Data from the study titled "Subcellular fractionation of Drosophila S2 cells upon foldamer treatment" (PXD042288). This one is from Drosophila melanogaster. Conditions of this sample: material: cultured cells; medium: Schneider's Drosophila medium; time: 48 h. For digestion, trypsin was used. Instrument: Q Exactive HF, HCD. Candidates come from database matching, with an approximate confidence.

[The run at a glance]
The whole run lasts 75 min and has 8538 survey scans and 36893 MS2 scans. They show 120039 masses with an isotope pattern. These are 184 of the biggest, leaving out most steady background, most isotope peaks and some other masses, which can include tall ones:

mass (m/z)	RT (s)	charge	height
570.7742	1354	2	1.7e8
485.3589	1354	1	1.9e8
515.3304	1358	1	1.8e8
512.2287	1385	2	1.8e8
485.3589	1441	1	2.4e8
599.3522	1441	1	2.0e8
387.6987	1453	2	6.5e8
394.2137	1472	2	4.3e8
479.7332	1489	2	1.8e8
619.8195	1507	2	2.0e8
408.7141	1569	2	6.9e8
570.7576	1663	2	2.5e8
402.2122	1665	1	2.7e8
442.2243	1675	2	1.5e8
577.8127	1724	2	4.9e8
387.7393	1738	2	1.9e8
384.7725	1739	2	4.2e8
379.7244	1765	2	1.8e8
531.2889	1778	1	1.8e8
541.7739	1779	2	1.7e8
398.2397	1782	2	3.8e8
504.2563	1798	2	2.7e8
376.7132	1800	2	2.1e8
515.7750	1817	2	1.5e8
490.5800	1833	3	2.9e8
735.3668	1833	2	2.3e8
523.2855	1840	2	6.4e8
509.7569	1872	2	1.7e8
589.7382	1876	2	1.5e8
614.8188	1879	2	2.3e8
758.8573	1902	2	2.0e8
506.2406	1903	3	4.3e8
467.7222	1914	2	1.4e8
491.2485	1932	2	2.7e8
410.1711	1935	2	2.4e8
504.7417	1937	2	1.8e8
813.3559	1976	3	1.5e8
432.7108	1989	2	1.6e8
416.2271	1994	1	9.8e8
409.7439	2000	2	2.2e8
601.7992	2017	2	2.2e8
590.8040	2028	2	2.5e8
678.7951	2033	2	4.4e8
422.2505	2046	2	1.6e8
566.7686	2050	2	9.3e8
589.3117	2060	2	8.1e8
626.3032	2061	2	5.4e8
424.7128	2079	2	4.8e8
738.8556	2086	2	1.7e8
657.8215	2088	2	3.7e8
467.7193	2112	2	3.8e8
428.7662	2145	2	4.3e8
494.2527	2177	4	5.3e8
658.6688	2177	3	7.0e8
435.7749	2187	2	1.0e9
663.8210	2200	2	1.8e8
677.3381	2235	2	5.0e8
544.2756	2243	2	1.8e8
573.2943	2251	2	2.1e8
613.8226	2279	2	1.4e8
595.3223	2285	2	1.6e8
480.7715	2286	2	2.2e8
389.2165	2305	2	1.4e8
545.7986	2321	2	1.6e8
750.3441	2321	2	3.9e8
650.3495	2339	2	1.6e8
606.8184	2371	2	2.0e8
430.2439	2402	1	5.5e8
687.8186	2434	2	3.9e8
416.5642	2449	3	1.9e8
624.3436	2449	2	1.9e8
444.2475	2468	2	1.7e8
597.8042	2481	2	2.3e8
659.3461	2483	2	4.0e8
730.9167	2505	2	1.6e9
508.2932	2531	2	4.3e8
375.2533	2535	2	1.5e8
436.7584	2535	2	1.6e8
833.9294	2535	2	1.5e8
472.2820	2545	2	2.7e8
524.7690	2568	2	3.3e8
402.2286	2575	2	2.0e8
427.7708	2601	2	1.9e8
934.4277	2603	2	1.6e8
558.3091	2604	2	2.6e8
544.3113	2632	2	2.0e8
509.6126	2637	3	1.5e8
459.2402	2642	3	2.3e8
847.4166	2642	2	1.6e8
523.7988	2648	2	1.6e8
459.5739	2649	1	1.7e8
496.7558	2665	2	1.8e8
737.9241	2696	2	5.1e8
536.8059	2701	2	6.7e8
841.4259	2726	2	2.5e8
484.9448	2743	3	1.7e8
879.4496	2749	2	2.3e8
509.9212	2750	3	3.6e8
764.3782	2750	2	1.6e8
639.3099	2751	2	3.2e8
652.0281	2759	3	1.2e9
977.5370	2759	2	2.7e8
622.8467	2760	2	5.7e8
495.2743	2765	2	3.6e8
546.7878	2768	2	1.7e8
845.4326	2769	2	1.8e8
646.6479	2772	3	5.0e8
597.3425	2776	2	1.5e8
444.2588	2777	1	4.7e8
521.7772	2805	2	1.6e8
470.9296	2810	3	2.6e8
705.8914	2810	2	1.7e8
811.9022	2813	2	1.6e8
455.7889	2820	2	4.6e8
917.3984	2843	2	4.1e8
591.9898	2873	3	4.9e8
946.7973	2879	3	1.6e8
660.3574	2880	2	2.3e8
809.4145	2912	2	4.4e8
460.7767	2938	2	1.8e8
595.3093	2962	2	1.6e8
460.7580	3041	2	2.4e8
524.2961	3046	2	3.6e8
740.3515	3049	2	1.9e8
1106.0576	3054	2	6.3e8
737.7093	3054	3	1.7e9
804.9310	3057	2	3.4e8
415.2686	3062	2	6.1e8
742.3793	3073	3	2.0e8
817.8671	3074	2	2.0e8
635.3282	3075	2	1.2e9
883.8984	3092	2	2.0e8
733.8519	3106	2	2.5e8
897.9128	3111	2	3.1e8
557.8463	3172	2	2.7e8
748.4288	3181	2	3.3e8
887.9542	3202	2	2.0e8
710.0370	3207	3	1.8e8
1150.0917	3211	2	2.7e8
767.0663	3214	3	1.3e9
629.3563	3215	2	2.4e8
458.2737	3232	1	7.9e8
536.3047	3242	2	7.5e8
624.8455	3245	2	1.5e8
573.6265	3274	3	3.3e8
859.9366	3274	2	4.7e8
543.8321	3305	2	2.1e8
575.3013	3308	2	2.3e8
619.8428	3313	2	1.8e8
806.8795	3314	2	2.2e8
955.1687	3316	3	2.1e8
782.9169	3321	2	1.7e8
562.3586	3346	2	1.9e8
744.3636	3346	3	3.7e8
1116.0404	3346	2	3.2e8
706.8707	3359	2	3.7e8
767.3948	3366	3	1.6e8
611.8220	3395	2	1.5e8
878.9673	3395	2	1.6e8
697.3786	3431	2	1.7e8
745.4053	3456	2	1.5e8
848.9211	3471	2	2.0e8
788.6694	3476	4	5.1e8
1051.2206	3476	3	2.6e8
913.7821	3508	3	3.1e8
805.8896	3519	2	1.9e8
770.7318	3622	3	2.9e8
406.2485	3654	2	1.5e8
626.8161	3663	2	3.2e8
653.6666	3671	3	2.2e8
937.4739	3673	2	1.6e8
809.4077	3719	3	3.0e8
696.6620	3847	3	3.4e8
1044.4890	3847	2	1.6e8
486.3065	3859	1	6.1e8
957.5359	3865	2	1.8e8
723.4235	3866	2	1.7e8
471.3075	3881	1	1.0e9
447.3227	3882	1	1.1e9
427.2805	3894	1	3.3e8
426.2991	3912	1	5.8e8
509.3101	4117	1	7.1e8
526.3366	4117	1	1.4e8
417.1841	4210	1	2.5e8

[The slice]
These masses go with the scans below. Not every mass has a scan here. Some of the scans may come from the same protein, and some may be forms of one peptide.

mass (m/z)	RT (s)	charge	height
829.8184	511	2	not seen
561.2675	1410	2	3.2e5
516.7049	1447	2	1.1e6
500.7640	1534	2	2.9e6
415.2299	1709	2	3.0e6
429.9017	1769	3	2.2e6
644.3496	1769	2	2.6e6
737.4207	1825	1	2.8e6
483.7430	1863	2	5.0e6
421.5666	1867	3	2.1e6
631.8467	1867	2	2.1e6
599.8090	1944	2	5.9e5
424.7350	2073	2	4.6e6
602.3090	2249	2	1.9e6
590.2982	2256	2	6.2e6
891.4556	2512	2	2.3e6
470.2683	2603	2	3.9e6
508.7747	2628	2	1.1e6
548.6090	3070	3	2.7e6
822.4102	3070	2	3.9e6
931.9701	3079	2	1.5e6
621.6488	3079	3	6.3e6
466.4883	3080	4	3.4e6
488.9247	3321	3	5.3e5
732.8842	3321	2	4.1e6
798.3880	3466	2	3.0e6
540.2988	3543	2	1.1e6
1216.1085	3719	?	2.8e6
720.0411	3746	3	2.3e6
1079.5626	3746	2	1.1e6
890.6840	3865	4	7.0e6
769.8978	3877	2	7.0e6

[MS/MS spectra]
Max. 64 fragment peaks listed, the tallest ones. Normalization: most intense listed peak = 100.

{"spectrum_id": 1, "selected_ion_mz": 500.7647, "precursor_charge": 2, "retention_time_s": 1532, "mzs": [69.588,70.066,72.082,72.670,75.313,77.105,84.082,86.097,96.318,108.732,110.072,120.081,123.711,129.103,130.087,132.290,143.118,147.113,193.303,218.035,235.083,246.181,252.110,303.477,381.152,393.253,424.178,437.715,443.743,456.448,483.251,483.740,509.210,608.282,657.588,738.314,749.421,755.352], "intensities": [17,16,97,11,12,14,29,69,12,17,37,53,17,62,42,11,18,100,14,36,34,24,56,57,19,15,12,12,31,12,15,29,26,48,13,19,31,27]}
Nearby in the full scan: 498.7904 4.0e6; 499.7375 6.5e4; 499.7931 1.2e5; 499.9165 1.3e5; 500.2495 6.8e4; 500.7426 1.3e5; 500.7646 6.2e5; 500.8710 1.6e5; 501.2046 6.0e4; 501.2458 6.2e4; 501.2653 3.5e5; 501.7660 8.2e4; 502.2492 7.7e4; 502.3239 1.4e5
Call: NHEQVFVK - 99%
Fragment annotation:
m/z 72.082: imm V
m/z 84.082: imm K-NH3
m/z 110.072: imm H
m/z 120.081: imm F
m/z 129.103: y1-H2O
m/z 130.087: y1-NH3
m/z 147.113: y1
m/z 235.083: b2-NH3
m/z 246.181: y2
m/z 252.110: b2
m/z 381.152: b3
m/z 393.253: y3
m/z 443.743: y7 2+
m/z 509.210: b4
m/z 608.282: b5
m/z 738.314: b6-NH3
m/z 749.421: y6
m/z 755.352: b6

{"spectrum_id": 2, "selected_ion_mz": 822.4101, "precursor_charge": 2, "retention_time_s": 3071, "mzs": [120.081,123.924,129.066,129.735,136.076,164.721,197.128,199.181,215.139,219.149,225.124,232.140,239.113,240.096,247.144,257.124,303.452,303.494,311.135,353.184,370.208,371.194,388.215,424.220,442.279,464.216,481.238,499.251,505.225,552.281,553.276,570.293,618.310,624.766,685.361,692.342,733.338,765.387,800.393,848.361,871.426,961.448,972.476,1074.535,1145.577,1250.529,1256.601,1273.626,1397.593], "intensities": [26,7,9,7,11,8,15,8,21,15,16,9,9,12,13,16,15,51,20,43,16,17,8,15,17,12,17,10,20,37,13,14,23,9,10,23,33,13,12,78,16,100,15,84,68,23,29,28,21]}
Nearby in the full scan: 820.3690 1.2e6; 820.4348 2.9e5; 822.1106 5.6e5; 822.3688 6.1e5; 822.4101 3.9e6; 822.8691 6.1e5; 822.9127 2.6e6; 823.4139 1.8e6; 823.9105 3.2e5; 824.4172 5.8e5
Call: ELQQALIDDINDEK - 99%
Fragment annotation:
m/z 215.139: a2
m/z 225.124: b2-H2O
m/z 257.124: int QQ
m/z 353.184: b3-H2O
m/z 370.208: int LQQ
m/z 371.194: b3
m/z 481.238: b4-H2O
m/z 499.251: b4
m/z 505.225: y4
m/z 552.281: b5-H2O
m/z 570.293: b5
m/z 618.310: y5
m/z 692.342: y12-H2O 2+
m/z 733.338: y6
m/z 848.361: y7
m/z 961.448: y8
m/z 1074.535: y9
m/z 1145.577: y10
m/z 1256.601: y11-NH3
m/z 1273.626: y11

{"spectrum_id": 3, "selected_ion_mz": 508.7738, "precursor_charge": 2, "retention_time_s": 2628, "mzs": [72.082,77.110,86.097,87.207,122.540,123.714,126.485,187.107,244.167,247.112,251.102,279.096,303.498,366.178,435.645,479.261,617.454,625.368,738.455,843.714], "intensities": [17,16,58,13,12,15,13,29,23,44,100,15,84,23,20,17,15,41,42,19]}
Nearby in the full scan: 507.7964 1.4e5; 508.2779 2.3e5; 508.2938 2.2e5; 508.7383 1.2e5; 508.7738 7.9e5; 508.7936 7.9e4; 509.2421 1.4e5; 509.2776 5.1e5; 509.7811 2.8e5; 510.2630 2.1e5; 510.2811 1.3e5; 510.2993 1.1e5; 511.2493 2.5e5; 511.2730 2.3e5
Call: DYIDLHIK - 90%
Fragment annotation:
m/z 86.097: imm L/I
m/z 251.102: a2
m/z 279.096: b2
m/z 366.178: int DLH
m/z 479.261: int IDLH
m/z 625.368: y5
m/z 738.455: y6

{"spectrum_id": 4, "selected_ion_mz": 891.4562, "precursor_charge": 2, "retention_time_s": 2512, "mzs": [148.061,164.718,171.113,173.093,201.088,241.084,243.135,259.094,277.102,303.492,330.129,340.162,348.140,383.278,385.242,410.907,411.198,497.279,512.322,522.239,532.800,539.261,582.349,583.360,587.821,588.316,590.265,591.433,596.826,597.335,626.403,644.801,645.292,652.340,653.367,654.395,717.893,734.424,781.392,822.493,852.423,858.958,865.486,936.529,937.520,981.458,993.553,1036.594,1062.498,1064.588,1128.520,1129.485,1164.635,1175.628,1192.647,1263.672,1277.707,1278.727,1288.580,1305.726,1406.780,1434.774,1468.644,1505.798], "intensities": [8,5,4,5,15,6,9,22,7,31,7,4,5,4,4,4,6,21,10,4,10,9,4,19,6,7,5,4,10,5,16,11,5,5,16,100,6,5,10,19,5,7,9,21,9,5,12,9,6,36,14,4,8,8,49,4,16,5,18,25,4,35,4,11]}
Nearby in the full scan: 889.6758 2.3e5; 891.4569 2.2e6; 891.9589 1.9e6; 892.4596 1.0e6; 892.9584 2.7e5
Call: RIIEAAPANGAQLEAEE - 99%
Fragment annotation:
m/z 148.061: y1
m/z 173.093: int EA-CO
m/z 201.088: int EA
m/z 243.135: int IE
m/z 259.094: y2-H2O
m/z 277.102: y2
m/z 330.129: y3-H2O
m/z 340.162: int PANG
m/z 348.140: y3
m/z 383.278: b3
m/z 411.198: int PANGA
m/z 497.279: b10 2+
m/z 512.322: b4
m/z 532.800: b11 2+
m/z 539.261: int PANGAQ
m/z 583.360: b5
m/z 587.821: b12-H2O 2+
m/z 588.316: b12-NH3 2+
m/z 590.265: y5
m/z 596.826: b12 2+
m/z 626.403: a6
m/z 653.367: b13 2+
m/z 654.395: b6
m/z 717.893: b14 2+
m/z 734.424: b7-NH3
m/z 822.493: b8
m/z 936.529: b9
m/z 993.553: b10
m/z 1036.594: a11
m/z 1064.588: b11
m/z 1128.520: y11
m/z 1175.628: b12-NH3
m/z 1192.647: b12
m/z 1305.726: b13
m/z 1406.780: a14
m/z 1434.774: b14
m/z 1505.798: b15

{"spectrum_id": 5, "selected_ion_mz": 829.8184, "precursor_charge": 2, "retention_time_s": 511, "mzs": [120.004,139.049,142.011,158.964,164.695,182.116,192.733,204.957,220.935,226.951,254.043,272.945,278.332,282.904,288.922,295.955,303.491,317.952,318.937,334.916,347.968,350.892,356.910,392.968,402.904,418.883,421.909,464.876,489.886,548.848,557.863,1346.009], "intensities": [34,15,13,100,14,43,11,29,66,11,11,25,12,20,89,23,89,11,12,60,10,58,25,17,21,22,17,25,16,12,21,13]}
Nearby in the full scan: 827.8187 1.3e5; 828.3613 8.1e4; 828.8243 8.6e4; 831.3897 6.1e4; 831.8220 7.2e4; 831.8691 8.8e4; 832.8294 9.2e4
Call: not identified

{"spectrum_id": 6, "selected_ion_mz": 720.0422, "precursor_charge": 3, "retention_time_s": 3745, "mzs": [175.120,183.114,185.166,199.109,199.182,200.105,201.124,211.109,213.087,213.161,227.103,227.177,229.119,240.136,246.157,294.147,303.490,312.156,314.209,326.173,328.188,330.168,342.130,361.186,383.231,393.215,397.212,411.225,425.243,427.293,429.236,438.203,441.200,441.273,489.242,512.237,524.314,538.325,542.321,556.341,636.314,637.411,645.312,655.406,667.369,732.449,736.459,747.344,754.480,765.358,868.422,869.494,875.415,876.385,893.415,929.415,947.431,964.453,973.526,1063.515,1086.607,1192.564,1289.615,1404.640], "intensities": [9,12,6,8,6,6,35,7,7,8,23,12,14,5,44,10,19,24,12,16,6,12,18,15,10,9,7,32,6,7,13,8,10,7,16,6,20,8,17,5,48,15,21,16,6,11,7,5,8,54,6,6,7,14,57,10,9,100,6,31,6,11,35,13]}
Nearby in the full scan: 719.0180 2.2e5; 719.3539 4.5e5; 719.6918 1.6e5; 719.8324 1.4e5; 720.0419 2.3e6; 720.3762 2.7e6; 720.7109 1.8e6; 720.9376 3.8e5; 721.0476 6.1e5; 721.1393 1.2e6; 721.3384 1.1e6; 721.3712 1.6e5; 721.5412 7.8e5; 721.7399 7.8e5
Call: EVTVLLVDPEVAQEFQDAR - 99%
Fragment annotation:
m/z 175.120: y1
m/z 185.166: int VL-CO
m/z 199.109: int PE-CO
m/z 199.182: int LL-CO
m/z 200.105: int AQ
m/z 201.124: a2
m/z 211.109: b2-H2O
m/z 213.087: int DP
m/z 213.161: int VL
m/z 227.103: int PE
m/z 227.177: int LL
m/z 229.119: b2
m/z 246.157: y2
m/z 312.156: b3-H2O
m/z 314.209: int TVL
m/z 326.173: int PEV
m/z 328.188: int LVD
m/z 330.168: b3
m/z 342.130: int DPE
m/z 361.186: y3
m/z 397.212: int PEVA
m/z 411.225: b4-H2O
m/z 425.243: int LVDP
m/z 427.293: int TVLL
m/z 429.236: b4
m/z 438.203: y7-H2O 2+
m/z 441.200: int VDPE
m/z 441.273: int LLVD
m/z 489.242: y4
m/z 524.314: b5-H2O
m/z 542.321: b5
m/z 636.314: y5
m/z 645.312: y11 2+
m/z 655.406: b6
m/z 736.459: b7-H2O
m/z 747.344: y6-H2O
m/z 754.480: b7
m/z 765.358: y6
m/z 869.494: b8
m/z 875.415: y7-H2O
m/z 876.385: y7-NH3
m/z 893.415: y7
m/z 947.431: y8-NH3
m/z 964.453: y8
m/z 1063.515: y9
m/z 1192.564: y10
m/z 1289.615: y11
m/z 1404.640: y12

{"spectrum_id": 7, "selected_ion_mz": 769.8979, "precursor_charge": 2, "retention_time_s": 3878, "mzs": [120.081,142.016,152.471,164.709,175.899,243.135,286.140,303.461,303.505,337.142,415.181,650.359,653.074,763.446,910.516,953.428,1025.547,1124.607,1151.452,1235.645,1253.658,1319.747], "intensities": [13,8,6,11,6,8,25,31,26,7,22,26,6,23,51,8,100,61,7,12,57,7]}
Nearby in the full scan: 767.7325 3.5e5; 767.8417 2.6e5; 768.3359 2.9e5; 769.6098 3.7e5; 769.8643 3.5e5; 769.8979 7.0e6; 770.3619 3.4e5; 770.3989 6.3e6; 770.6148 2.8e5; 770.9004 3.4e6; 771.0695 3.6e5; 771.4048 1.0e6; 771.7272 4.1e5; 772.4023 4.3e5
Call: DGIEVDFINTFLR - 99%
Fragment annotation:
m/z 120.081: imm F
m/z 243.135: int IE
m/z 286.140: b3
m/z 415.181: b4
m/z 650.359: y5
m/z 763.446: y6
m/z 910.516: y7
m/z 1025.547: y8
m/z 1124.607: y9
m/z 1235.645: y10-H2O
m/z 1253.658: y10

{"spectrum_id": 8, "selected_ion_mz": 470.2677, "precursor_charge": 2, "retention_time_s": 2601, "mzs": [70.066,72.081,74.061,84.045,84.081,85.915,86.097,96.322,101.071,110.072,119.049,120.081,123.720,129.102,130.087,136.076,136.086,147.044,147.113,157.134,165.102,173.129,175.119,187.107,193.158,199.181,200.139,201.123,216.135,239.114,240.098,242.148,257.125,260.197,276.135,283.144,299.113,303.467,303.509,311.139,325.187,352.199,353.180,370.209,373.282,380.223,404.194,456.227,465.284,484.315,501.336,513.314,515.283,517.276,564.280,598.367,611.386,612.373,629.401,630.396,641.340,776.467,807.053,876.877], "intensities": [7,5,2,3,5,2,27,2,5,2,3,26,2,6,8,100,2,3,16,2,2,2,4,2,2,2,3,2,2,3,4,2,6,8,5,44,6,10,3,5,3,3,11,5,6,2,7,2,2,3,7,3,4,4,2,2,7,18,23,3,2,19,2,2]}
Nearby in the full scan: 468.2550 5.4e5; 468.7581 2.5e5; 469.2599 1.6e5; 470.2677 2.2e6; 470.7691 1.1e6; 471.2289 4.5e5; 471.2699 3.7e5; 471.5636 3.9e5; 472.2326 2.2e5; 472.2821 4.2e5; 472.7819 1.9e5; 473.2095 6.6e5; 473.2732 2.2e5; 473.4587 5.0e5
Call: YFQQLLK - 99%
Fragment annotation:
m/z 84.045: imm Q-NH3
m/z 84.081: imm K-NH3
m/z 86.097: imm L/I
m/z 101.071: imm Q
m/z 120.081: imm F
m/z 129.102: y1-H2O
m/z 130.087: y1-NH3
m/z 136.076: imm Y
m/z 147.113: y1
m/z 242.148: int QL
m/z 257.125: int QQ
m/z 260.197: y2
m/z 276.135: int FQ
m/z 283.144: a2
m/z 311.139: b2
m/z 370.209: int QQL
m/z 373.282: y3
m/z 380.223: y6-NH3 2+
m/z 404.194: int FQQ
m/z 484.315: y4-NH3
m/z 501.336: y4
m/z 517.276: int FQQL
m/z 612.373: y5-NH3
m/z 629.401: y5
m/z 776.467: y6

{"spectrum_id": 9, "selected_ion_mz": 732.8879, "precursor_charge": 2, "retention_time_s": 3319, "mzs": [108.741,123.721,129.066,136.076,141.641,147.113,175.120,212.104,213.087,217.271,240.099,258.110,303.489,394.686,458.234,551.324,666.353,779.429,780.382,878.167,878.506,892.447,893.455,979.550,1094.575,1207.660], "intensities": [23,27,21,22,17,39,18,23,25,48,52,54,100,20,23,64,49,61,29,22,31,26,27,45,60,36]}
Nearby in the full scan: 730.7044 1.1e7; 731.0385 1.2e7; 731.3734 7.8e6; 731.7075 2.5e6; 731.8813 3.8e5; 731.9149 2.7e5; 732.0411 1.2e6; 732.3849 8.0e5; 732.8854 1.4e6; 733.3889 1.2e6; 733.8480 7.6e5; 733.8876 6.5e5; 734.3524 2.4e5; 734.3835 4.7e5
Call: EQLDTVIDGLYAK - 90%
Fragment annotation:
m/z 136.076: imm Y
m/z 147.113: y1
m/z 240.099: b2-H2O
m/z 258.110: b2
m/z 551.324: y5
m/z 666.353: y6
m/z 779.429: y7
m/z 878.506: y8
m/z 979.550: y9
m/z 1094.575: y10
m/z 1207.660: y11

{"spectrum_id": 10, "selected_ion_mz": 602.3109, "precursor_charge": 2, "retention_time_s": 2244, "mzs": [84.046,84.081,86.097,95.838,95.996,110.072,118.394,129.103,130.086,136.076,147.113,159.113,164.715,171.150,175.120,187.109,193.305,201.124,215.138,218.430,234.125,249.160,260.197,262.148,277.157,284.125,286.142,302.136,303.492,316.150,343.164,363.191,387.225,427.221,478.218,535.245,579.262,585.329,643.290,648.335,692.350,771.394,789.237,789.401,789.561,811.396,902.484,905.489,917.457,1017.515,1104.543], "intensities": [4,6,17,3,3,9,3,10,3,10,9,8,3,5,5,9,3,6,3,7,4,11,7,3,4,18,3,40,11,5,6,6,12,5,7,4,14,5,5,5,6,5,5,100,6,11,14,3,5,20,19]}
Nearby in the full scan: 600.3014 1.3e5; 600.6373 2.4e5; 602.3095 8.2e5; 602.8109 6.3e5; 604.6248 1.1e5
Call: VSDLPLTDSEK - 99%
Fragment annotation:
m/z 84.046: imm E-H2O
m/z 84.081: imm K-NH3
m/z 86.097: imm L/I
m/z 129.103: y1-H2O
m/z 130.086: y1-NH3
m/z 147.113: y1
m/z 159.113: a2
m/z 187.109: b2
m/z 215.138: int LT
m/z 284.125: b3-H2O
m/z 302.136: b3
m/z 316.150: int SDL
m/z 363.191: y3
m/z 427.221: int PLTD
m/z 478.218: y4
m/z 579.262: y5
m/z 692.350: y6
m/z 771.394: y7-H2O
m/z 789.401: y7
m/z 902.484: y8
m/z 1017.515: y9
m/z 1104.543: y10

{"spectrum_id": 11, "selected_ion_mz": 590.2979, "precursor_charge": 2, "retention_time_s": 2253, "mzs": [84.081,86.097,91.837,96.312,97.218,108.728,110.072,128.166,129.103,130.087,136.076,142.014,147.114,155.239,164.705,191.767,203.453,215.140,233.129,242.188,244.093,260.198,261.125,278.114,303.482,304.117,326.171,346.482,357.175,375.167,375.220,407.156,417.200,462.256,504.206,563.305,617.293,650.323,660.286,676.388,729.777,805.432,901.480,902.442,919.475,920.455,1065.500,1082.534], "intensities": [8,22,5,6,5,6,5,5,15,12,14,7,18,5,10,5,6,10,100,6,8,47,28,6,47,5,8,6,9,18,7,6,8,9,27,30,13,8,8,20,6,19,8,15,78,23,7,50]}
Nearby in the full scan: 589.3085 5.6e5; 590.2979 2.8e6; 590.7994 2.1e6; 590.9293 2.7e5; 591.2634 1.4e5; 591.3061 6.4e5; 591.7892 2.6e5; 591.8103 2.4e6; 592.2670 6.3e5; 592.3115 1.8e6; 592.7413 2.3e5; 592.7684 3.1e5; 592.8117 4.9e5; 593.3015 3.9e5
Call: PYNEITSDIK - 99%
Fragment annotation:
m/z 84.081: imm K-NH3
m/z 86.097: imm L/I
m/z 129.103: y1-H2O
m/z 130.087: y1-NH3
m/z 136.076: imm Y
m/z 147.114: y1
m/z 215.140: int IT
m/z 233.129: a2
m/z 242.188: y2-H2O
m/z 244.093: int NE
m/z 260.198: y2
m/z 261.125: b2
m/z 278.114: int YN
m/z 304.117: int TSD
m/z 357.175: int NEI
m/z 375.167: b3
m/z 375.220: y3
m/z 407.156: int YNE
m/z 417.200: int ITSD
m/z 462.256: y4
m/z 504.206: b4
m/z 563.305: y5
m/z 617.293: b5
m/z 676.388: y6
m/z 805.432: y7
m/z 902.442: y8-NH3
m/z 919.475: y8
m/z 1082.534: y9

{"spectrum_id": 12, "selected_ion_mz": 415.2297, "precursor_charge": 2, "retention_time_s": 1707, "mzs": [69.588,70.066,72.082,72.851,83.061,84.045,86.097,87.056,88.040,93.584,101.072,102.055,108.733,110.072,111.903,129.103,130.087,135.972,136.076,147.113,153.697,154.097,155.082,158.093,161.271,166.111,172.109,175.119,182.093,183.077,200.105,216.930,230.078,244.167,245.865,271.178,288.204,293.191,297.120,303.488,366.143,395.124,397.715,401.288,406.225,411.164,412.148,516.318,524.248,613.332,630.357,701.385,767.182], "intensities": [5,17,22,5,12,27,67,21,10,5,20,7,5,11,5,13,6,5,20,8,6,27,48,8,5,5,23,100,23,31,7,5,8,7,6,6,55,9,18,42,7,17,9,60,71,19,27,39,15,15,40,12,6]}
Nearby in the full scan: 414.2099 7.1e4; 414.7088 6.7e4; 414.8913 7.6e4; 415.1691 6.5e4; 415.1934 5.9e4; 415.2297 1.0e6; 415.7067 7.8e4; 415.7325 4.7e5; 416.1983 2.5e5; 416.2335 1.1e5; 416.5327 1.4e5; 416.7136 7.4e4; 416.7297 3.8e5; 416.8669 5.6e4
Call: QANDLIR - 99%
Fragment annotation:
m/z 84.045: imm Q-NH3
m/z 86.097: imm L/I
m/z 87.056: imm N
m/z 88.040: imm D
m/z 101.072: a1
m/z 158.093: y1-NH3
m/z 172.109: a2
m/z 175.119: y1
m/z 182.093: b2-H2O
m/z 183.077: b2-NH3
m/z 200.105: b2
m/z 230.078: int ND
m/z 271.178: y2-NH3
m/z 288.204: y2
m/z 297.120: b3-NH3
m/z 401.288: y3
m/z 406.225: parent-H2O 2+
m/z 411.164: b4-H2O
m/z 412.148: b4-NH3
m/z 516.318: y4
m/z 524.248: b5-H2O
m/z 613.332: y5-NH3
m/z 630.357: y5

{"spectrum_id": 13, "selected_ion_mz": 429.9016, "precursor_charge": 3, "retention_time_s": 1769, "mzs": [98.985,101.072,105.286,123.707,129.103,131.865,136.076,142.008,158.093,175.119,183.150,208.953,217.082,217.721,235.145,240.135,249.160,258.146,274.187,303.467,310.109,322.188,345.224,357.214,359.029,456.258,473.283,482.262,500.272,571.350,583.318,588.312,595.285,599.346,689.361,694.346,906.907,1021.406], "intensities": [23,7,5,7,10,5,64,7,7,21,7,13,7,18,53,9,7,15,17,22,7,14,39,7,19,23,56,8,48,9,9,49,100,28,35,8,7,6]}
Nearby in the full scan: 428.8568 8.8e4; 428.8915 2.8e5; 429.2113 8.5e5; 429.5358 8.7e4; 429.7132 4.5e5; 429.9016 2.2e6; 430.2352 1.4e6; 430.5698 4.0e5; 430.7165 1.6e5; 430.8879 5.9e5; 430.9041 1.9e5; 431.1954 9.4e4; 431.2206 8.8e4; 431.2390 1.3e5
Call: KEELVTDQAVR - 99%
Fragment annotation:
m/z 101.072: imm Q
m/z 158.093: y1-NH3
m/z 175.119: y1
m/z 217.082: int TD
m/z 240.135: b2-H2O
m/z 258.146: b2
m/z 274.187: y2
m/z 345.224: y3
m/z 456.258: y4-NH3
m/z 473.283: y4
m/z 482.262: b4-H2O
m/z 500.272: b4
m/z 571.350: a5
m/z 588.312: y5
m/z 599.346: b5
m/z 689.361: y6

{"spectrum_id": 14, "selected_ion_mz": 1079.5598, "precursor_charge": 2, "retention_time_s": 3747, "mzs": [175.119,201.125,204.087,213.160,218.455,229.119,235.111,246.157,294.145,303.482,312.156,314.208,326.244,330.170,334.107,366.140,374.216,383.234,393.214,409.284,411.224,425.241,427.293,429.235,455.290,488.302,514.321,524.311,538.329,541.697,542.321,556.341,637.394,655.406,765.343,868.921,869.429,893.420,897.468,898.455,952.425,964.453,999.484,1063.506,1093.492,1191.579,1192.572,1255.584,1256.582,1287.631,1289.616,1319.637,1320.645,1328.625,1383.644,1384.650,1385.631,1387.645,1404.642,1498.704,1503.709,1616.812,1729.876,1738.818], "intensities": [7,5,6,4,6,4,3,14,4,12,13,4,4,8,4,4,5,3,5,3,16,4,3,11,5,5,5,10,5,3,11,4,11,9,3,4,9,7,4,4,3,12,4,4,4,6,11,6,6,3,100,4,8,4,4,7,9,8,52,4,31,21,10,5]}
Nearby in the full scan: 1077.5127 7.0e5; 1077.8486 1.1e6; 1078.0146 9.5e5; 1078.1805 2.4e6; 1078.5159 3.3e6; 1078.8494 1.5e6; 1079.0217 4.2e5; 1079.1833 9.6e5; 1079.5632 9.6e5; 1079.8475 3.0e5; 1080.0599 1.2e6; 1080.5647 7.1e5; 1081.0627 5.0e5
Same neutral mass as scan 6, in a different charge state and at about the same time. Shared peaks include that scan's y1, y2, y7, y8, y9, y10, y11 and y12.
Call: EVTVLLVDPEVAQEFQDAR - 99%
Fragment annotation:
m/z 175.119: y1
m/z 201.125: a2
m/z 213.160: int VL
m/z 229.119: b2
m/z 246.157: y2
m/z 312.156: b3-H2O
m/z 314.208: int TVL
m/z 326.244: int VLL
m/z 330.170: b3
m/z 411.224: b4-H2O
m/z 425.241: int LVDP
m/z 427.293: int TVLL
m/z 429.235: b4
m/z 514.321: a5
m/z 524.311: b5-H2O
m/z 542.321: b5
m/z 637.394: b6-H2O
m/z 655.406: b6
m/z 893.420: y7
m/z 964.453: y8
m/z 1063.506: y9
m/z 1192.572: y10
m/z 1289.616: y11
m/z 1404.642: y12
m/z 1503.709: y13
m/z 1616.812: y14
m/z 1729.876: y15

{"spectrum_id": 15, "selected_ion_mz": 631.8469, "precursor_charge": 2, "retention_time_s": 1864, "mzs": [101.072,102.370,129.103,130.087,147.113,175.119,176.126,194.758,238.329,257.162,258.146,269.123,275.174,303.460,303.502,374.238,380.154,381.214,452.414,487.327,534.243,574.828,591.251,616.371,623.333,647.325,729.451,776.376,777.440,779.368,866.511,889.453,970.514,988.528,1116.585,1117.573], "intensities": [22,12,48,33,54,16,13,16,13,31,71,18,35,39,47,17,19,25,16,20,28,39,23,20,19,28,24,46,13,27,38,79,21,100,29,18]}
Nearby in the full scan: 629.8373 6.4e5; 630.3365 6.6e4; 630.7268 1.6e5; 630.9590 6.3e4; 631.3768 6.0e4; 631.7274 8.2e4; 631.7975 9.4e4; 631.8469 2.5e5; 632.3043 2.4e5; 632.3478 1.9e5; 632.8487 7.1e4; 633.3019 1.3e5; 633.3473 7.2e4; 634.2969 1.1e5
Call: GGPGQHLELVQK - 99%
Fragment annotation:
m/z 101.072: imm Q
m/z 129.103: y1-H2O
m/z 130.087: y1-NH3
m/z 147.113: y1
m/z 257.162: y2-H2O
m/z 258.146: y2-NH3
m/z 269.123: b4
m/z 275.174: y2
m/z 374.238: y3
m/z 380.154: b5-NH3
m/z 487.327: y4
m/z 534.243: b6
m/z 574.828: y10 2+
m/z 616.371: y5
m/z 623.333: parent-NH3 2+
m/z 647.325: b7
m/z 729.451: y6
m/z 776.376: b8
m/z 866.511: y7
m/z 889.453: b9
m/z 970.514: b10-H2O
m/z 988.528: b10
m/z 1116.585: b11

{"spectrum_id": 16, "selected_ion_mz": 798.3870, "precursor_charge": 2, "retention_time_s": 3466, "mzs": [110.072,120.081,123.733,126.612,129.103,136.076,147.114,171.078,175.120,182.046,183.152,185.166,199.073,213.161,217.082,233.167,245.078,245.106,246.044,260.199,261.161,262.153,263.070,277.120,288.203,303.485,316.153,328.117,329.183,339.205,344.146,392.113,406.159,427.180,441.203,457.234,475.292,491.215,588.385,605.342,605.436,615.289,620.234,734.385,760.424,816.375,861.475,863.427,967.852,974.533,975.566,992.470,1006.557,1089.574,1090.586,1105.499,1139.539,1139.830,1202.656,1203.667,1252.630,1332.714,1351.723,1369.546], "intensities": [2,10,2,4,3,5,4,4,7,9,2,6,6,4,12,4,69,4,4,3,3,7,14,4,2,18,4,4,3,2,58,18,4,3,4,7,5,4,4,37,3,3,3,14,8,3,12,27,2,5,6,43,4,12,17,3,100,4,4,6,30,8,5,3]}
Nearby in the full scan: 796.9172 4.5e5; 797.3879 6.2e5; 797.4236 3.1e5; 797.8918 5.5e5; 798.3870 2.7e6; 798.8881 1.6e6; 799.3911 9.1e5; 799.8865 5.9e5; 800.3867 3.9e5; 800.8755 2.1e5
Call: DEVIFEEEPFVSR - 99%
Fragment annotation:
m/z 120.081: imm F
m/z 175.120: y1
m/z 185.166: int VI-CO
m/z 213.161: int VI
m/z 217.082: a2
m/z 233.167: int IF-CO
m/z 245.078: b2
m/z 261.161: int IF
m/z 262.153: y2
m/z 277.120: int FE
m/z 316.153: a3
m/z 344.146: b3
m/z 406.159: int FEE
m/z 457.234: b4
m/z 605.342: y5
m/z 734.385: y6
m/z 863.427: y7
m/z 992.470: y8
m/z 1139.539: y9
m/z 1252.630: y10

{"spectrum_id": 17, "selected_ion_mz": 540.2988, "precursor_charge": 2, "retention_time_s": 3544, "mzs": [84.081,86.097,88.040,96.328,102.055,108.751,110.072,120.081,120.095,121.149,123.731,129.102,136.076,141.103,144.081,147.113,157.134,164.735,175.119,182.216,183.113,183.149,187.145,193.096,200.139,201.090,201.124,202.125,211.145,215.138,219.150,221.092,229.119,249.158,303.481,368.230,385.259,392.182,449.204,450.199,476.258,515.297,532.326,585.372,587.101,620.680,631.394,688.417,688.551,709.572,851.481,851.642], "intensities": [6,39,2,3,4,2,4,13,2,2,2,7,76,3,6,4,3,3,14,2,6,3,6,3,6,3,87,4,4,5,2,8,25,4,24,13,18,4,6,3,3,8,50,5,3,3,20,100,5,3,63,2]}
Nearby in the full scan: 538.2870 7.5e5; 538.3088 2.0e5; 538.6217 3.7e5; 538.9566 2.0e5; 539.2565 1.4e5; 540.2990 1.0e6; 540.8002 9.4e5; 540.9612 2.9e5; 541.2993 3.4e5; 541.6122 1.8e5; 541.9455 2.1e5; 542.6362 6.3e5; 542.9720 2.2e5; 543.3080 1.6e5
Call: DLYGVFPLR - 99%
Fragment annotation:
m/z 86.097: imm L/I
m/z 88.040: a1
m/z 120.081: imm F
m/z 136.076: imm Y
m/z 175.119: y1
m/z 183.149: int PL-CO
m/z 193.096: int YG-CO
m/z 201.124: a2
m/z 211.145: int PL
m/z 221.092: int YG
m/z 229.119: b2
m/z 368.230: y3-NH3
m/z 385.259: y3
m/z 392.182: b3
m/z 449.204: b4
m/z 515.297: y4-NH3
m/z 532.326: y4
m/z 631.394: y5
m/z 688.417: y6
m/z 851.481: y7

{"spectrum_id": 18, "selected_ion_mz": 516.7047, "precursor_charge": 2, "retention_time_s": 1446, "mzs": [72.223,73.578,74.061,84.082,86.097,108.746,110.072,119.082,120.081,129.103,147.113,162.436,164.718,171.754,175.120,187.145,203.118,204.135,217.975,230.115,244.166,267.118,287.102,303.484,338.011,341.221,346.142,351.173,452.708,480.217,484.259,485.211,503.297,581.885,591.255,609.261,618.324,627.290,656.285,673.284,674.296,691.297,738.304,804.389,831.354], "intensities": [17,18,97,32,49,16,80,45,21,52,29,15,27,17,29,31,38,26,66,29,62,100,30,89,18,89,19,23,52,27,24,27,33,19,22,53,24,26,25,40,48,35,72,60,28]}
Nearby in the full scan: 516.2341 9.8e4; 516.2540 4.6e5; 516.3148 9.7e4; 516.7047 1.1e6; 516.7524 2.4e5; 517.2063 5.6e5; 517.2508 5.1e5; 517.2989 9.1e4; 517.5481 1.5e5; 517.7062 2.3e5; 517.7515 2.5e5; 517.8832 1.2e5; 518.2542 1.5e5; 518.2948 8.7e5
Call: M(ox)FEEEM(ox)GK - 99%
Fragment annotation:
m/z 84.082: imm K-NH3
m/z 120.081: imm F
m/z 129.103: y1-H2O
m/z 147.113: y1
m/z 204.135: y2
m/z 267.118: a2
m/z 351.173: y3
m/z 480.217: y4
m/z 591.255: y5-H2O
m/z 609.261: y5
m/z 738.304: y6

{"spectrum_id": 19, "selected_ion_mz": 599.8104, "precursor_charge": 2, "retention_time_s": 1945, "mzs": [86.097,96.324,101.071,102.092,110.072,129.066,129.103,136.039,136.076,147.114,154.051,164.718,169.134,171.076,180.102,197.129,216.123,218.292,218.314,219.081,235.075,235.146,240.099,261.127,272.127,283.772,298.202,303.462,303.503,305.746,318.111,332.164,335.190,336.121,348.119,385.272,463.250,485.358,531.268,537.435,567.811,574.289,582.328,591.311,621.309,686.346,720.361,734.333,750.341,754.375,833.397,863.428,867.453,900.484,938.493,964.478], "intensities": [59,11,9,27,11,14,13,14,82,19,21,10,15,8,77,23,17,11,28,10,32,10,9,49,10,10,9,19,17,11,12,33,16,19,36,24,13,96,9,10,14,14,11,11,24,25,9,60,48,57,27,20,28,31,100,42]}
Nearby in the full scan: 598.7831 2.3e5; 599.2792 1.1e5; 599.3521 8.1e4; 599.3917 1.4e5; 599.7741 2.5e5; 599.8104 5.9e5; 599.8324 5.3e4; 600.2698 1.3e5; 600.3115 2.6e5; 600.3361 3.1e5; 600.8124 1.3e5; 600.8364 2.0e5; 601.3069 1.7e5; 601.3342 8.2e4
Call: LM(ox)ALYQQSTK - 99%
Fragment annotation:
m/z 86.097: imm L/I
m/z 101.071: imm Q
m/z 129.103: y1-H2O
m/z 136.076: imm Y
m/z 147.114: y1
m/z 197.129: b2-CH4SO
m/z 261.127: b2
m/z 332.164: b3
m/z 335.190: y3
m/z 463.250: y4
m/z 567.811: parent-CH4SO 2+
m/z 574.289: y5-NH3
m/z 591.311: y5
m/z 754.375: y6
m/z 867.453: y7
m/z 938.493: y8

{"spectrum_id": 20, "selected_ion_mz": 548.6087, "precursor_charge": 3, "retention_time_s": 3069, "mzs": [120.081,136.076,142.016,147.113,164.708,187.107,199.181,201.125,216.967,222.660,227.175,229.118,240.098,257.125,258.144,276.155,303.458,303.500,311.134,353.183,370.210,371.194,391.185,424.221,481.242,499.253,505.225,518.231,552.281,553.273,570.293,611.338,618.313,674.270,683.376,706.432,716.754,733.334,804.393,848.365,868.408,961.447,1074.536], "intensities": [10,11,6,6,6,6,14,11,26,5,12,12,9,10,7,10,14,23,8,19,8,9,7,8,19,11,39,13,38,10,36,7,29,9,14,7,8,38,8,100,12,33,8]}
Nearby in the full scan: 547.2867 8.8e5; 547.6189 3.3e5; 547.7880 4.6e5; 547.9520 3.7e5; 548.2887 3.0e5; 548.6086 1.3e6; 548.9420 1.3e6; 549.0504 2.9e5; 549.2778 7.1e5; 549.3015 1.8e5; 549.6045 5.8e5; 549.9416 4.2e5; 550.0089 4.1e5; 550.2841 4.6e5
Same neutral mass as scan 2, at another charge and at about the same time. Shared peaks include that scan's b4, b5, y4, y5, y6, y7, y8 and y9.
Call: ELQQALIDDINDEK - 99%
Fragment annotation:
m/z 147.113: y1
m/z 199.181: int LI-CO
m/z 201.125: int ID-CO
m/z 227.175: int LI
m/z 229.118: int ID
m/z 257.125: int QQ
m/z 258.144: y2-H2O
m/z 276.155: y2
m/z 353.183: b3-H2O
m/z 370.210: int LQQ
m/z 371.194: b3
m/z 391.185: y3
m/z 481.242: b4-H2O
m/z 499.253: b4
m/z 505.225: y4
m/z 552.281: b5-H2O
m/z 570.293: b5
m/z 618.313: y5
m/z 683.376: b6
m/z 733.334: y6
m/z 848.365: y7
m/z 961.447: y8
m/z 1074.536: y9

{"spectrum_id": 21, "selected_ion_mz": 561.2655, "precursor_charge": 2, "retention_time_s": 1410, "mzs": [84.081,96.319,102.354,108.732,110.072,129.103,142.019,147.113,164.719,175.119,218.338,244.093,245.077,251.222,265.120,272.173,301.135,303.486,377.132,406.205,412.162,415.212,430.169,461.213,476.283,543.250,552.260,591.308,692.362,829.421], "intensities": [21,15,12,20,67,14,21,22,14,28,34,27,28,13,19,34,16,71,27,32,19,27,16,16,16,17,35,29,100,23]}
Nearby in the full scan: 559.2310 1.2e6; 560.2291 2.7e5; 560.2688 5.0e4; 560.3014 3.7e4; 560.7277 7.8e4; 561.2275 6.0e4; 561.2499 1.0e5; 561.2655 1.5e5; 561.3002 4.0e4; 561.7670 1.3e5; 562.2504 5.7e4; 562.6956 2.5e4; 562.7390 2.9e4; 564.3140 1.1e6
Call: EYHTDTTVR - 99%
Fragment annotation:
m/z 110.072: imm H
m/z 175.119: y1
m/z 265.120: a2
m/z 406.205: y7-H2O 2+
m/z 412.162: b3-H2O
m/z 415.212: y7 2+
m/z 430.169: b3
m/z 476.283: y4
m/z 552.260: parent-H2O 2+
m/z 591.308: y5
m/z 692.362: y6
m/z 829.421: y7

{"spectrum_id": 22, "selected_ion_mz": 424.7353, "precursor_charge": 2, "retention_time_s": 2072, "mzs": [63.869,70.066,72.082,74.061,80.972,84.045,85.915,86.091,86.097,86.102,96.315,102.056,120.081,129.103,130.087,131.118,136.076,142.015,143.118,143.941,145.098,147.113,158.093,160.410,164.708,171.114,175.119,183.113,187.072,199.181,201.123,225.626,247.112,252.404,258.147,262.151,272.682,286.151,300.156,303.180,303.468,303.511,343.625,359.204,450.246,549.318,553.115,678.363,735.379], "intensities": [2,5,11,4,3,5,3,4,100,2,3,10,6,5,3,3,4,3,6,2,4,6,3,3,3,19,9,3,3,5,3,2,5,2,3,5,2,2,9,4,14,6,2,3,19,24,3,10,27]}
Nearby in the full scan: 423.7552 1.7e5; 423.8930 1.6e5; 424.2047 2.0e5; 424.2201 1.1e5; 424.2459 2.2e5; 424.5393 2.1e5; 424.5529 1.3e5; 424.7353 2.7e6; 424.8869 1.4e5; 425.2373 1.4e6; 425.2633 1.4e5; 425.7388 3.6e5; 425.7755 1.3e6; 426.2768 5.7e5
Call: LGEVFQR - 99%
Fragment annotation:
m/z 72.082: imm V
m/z 84.045: imm E-H2O
m/z 86.097: imm L/I
m/z 102.056: imm E
m/z 120.081: imm F
m/z 143.118: a2
m/z 158.093: y1-NH3
m/z 171.114: b2
m/z 175.119: y1
m/z 187.072: int GE
m/z 286.151: y2-NH3
m/z 300.156: b3
m/z 303.180: y2
m/z 450.246: y3
m/z 549.318: y4
m/z 678.363: y5
m/z 735.379: y6

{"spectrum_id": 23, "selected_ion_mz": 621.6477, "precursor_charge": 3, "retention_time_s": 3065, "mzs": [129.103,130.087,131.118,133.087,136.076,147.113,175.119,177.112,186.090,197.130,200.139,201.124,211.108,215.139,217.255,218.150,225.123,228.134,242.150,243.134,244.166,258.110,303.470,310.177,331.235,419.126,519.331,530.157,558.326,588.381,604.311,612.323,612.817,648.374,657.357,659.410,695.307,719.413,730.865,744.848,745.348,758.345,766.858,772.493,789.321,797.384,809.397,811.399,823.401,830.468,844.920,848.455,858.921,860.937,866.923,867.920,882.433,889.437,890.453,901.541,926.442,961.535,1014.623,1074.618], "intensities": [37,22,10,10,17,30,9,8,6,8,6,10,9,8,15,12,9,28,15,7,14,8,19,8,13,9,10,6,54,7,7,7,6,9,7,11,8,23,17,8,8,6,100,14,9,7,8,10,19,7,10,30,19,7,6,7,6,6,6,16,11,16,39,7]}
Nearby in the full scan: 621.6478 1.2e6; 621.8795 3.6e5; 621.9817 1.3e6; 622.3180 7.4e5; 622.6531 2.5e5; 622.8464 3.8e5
Call: LQEC[+58.0055]QELLEAEFKPK - 90%
Fragment annotation:
m/z 129.103: y1-H2O
m/z 130.087: y1-NH3
m/z 147.113: y1
m/z 225.123: b2-NH3
m/z 242.150: b2
m/z 244.166: y2
m/z 419.126: int QEC[+58.0055]
m/z 519.331: y4
m/z 648.374: y5
m/z 657.357: y11-H2O 2+
m/z 719.413: y6
m/z 789.321: b6
m/z 811.399: y13 2+
m/z 848.455: y7
m/z 858.921: b14 2+
m/z 866.923: y14-NH3 2+
m/z 961.535: y8
m/z 1074.618: y9

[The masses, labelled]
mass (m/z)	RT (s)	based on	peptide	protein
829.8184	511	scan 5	unknown	-
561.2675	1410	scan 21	EYHTDTTVR	Top2
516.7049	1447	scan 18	M(ox)FEEEM(ox)GK	kra
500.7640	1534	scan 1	NHEQVFVK	kra
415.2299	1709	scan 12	QANDLIR	anon-EST:Posey113
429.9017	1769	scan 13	KEELVTDQAVR	kra
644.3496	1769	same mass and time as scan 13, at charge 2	KEELVTDQAVR	kra
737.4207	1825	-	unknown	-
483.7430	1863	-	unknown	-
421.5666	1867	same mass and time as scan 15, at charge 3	GGPGQHLELVQK	anon-EST:Posey113
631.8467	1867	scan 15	GGPGQHLELVQK	anon-EST:Posey113
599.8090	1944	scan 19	LM(ox)ALYQQSTK	Smyd5
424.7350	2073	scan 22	LGEVFQR	anon-EST:Posey113
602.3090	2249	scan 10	VSDLPLTDSEK	Smyd5
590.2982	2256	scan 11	PYNEITSDIK	kra
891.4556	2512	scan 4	RIIEAAPANGAQLEAEE	anon-EST:Posey113
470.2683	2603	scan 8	YFQQLLK	anon-EST:Posey113
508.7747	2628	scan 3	DYIDLHIK	Top2
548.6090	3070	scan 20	ELQQALIDDINDEK	kra
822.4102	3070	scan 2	ELQQALIDDINDEK	kra
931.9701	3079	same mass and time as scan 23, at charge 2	LQEC[+58.0055]QELLEAEFKPK	anon-EST:Posey113
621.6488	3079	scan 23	LQEC[+58.0055]QELLEAEFKPK	anon-EST:Posey113
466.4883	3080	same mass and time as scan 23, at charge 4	LQEC[+58.0055]QELLEAEFKPK	anon-EST:Posey113
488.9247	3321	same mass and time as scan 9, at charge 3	EQLDTVIDGLYAK	Smyd5
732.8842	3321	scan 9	EQLDTVIDGLYAK	Smyd5
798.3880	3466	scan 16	DEVIFEEEPFVSR	Smyd5
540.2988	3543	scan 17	DLYGVFPLR	Top2
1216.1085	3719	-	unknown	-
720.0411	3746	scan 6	EVTVLLVDPEVAQEFQDAR	anon-EST:Posey113
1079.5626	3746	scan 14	EVTVLLVDPEVAQEFQDAR	anon-EST:Posey113
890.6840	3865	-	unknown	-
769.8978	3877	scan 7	DGIEVDFINTFLR	anon-EST:Posey113

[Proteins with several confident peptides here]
- Scans 1, 2, 11, 13, 18 and 20: 5 peptides of Protein krasavietz (kra, Q9VNE2). These scans cover residues 110-117, 128-135, 257-280 and 310-320 of its 422 residues.
- Scans 3, 17 and 21: 3 peptides of DNA topoisomerase 2 (Top2, P15348). These scans cover residues 250-257, 459-467 and 939-947 of its 1447 residues.
- Scans 4, 6, 7, 8, 12, 14, 15, 22 and 23: 8 peptides of LD13611p (anon-EST:Posey113, Q9W4R9). These scans cover residues 160-166, 170-188, 254-260, 270-281, 292-298, 326-338 and 405-436 of its 436 residues.
- Scans 9, 10, 16 and 19: 4 peptides of Protein-lysine N-trimethyltransferase SMYD5 (Smyd5, Q9VDD0). These scans cover residues 25-37, 155-164 and 250-273 of its 393 residues.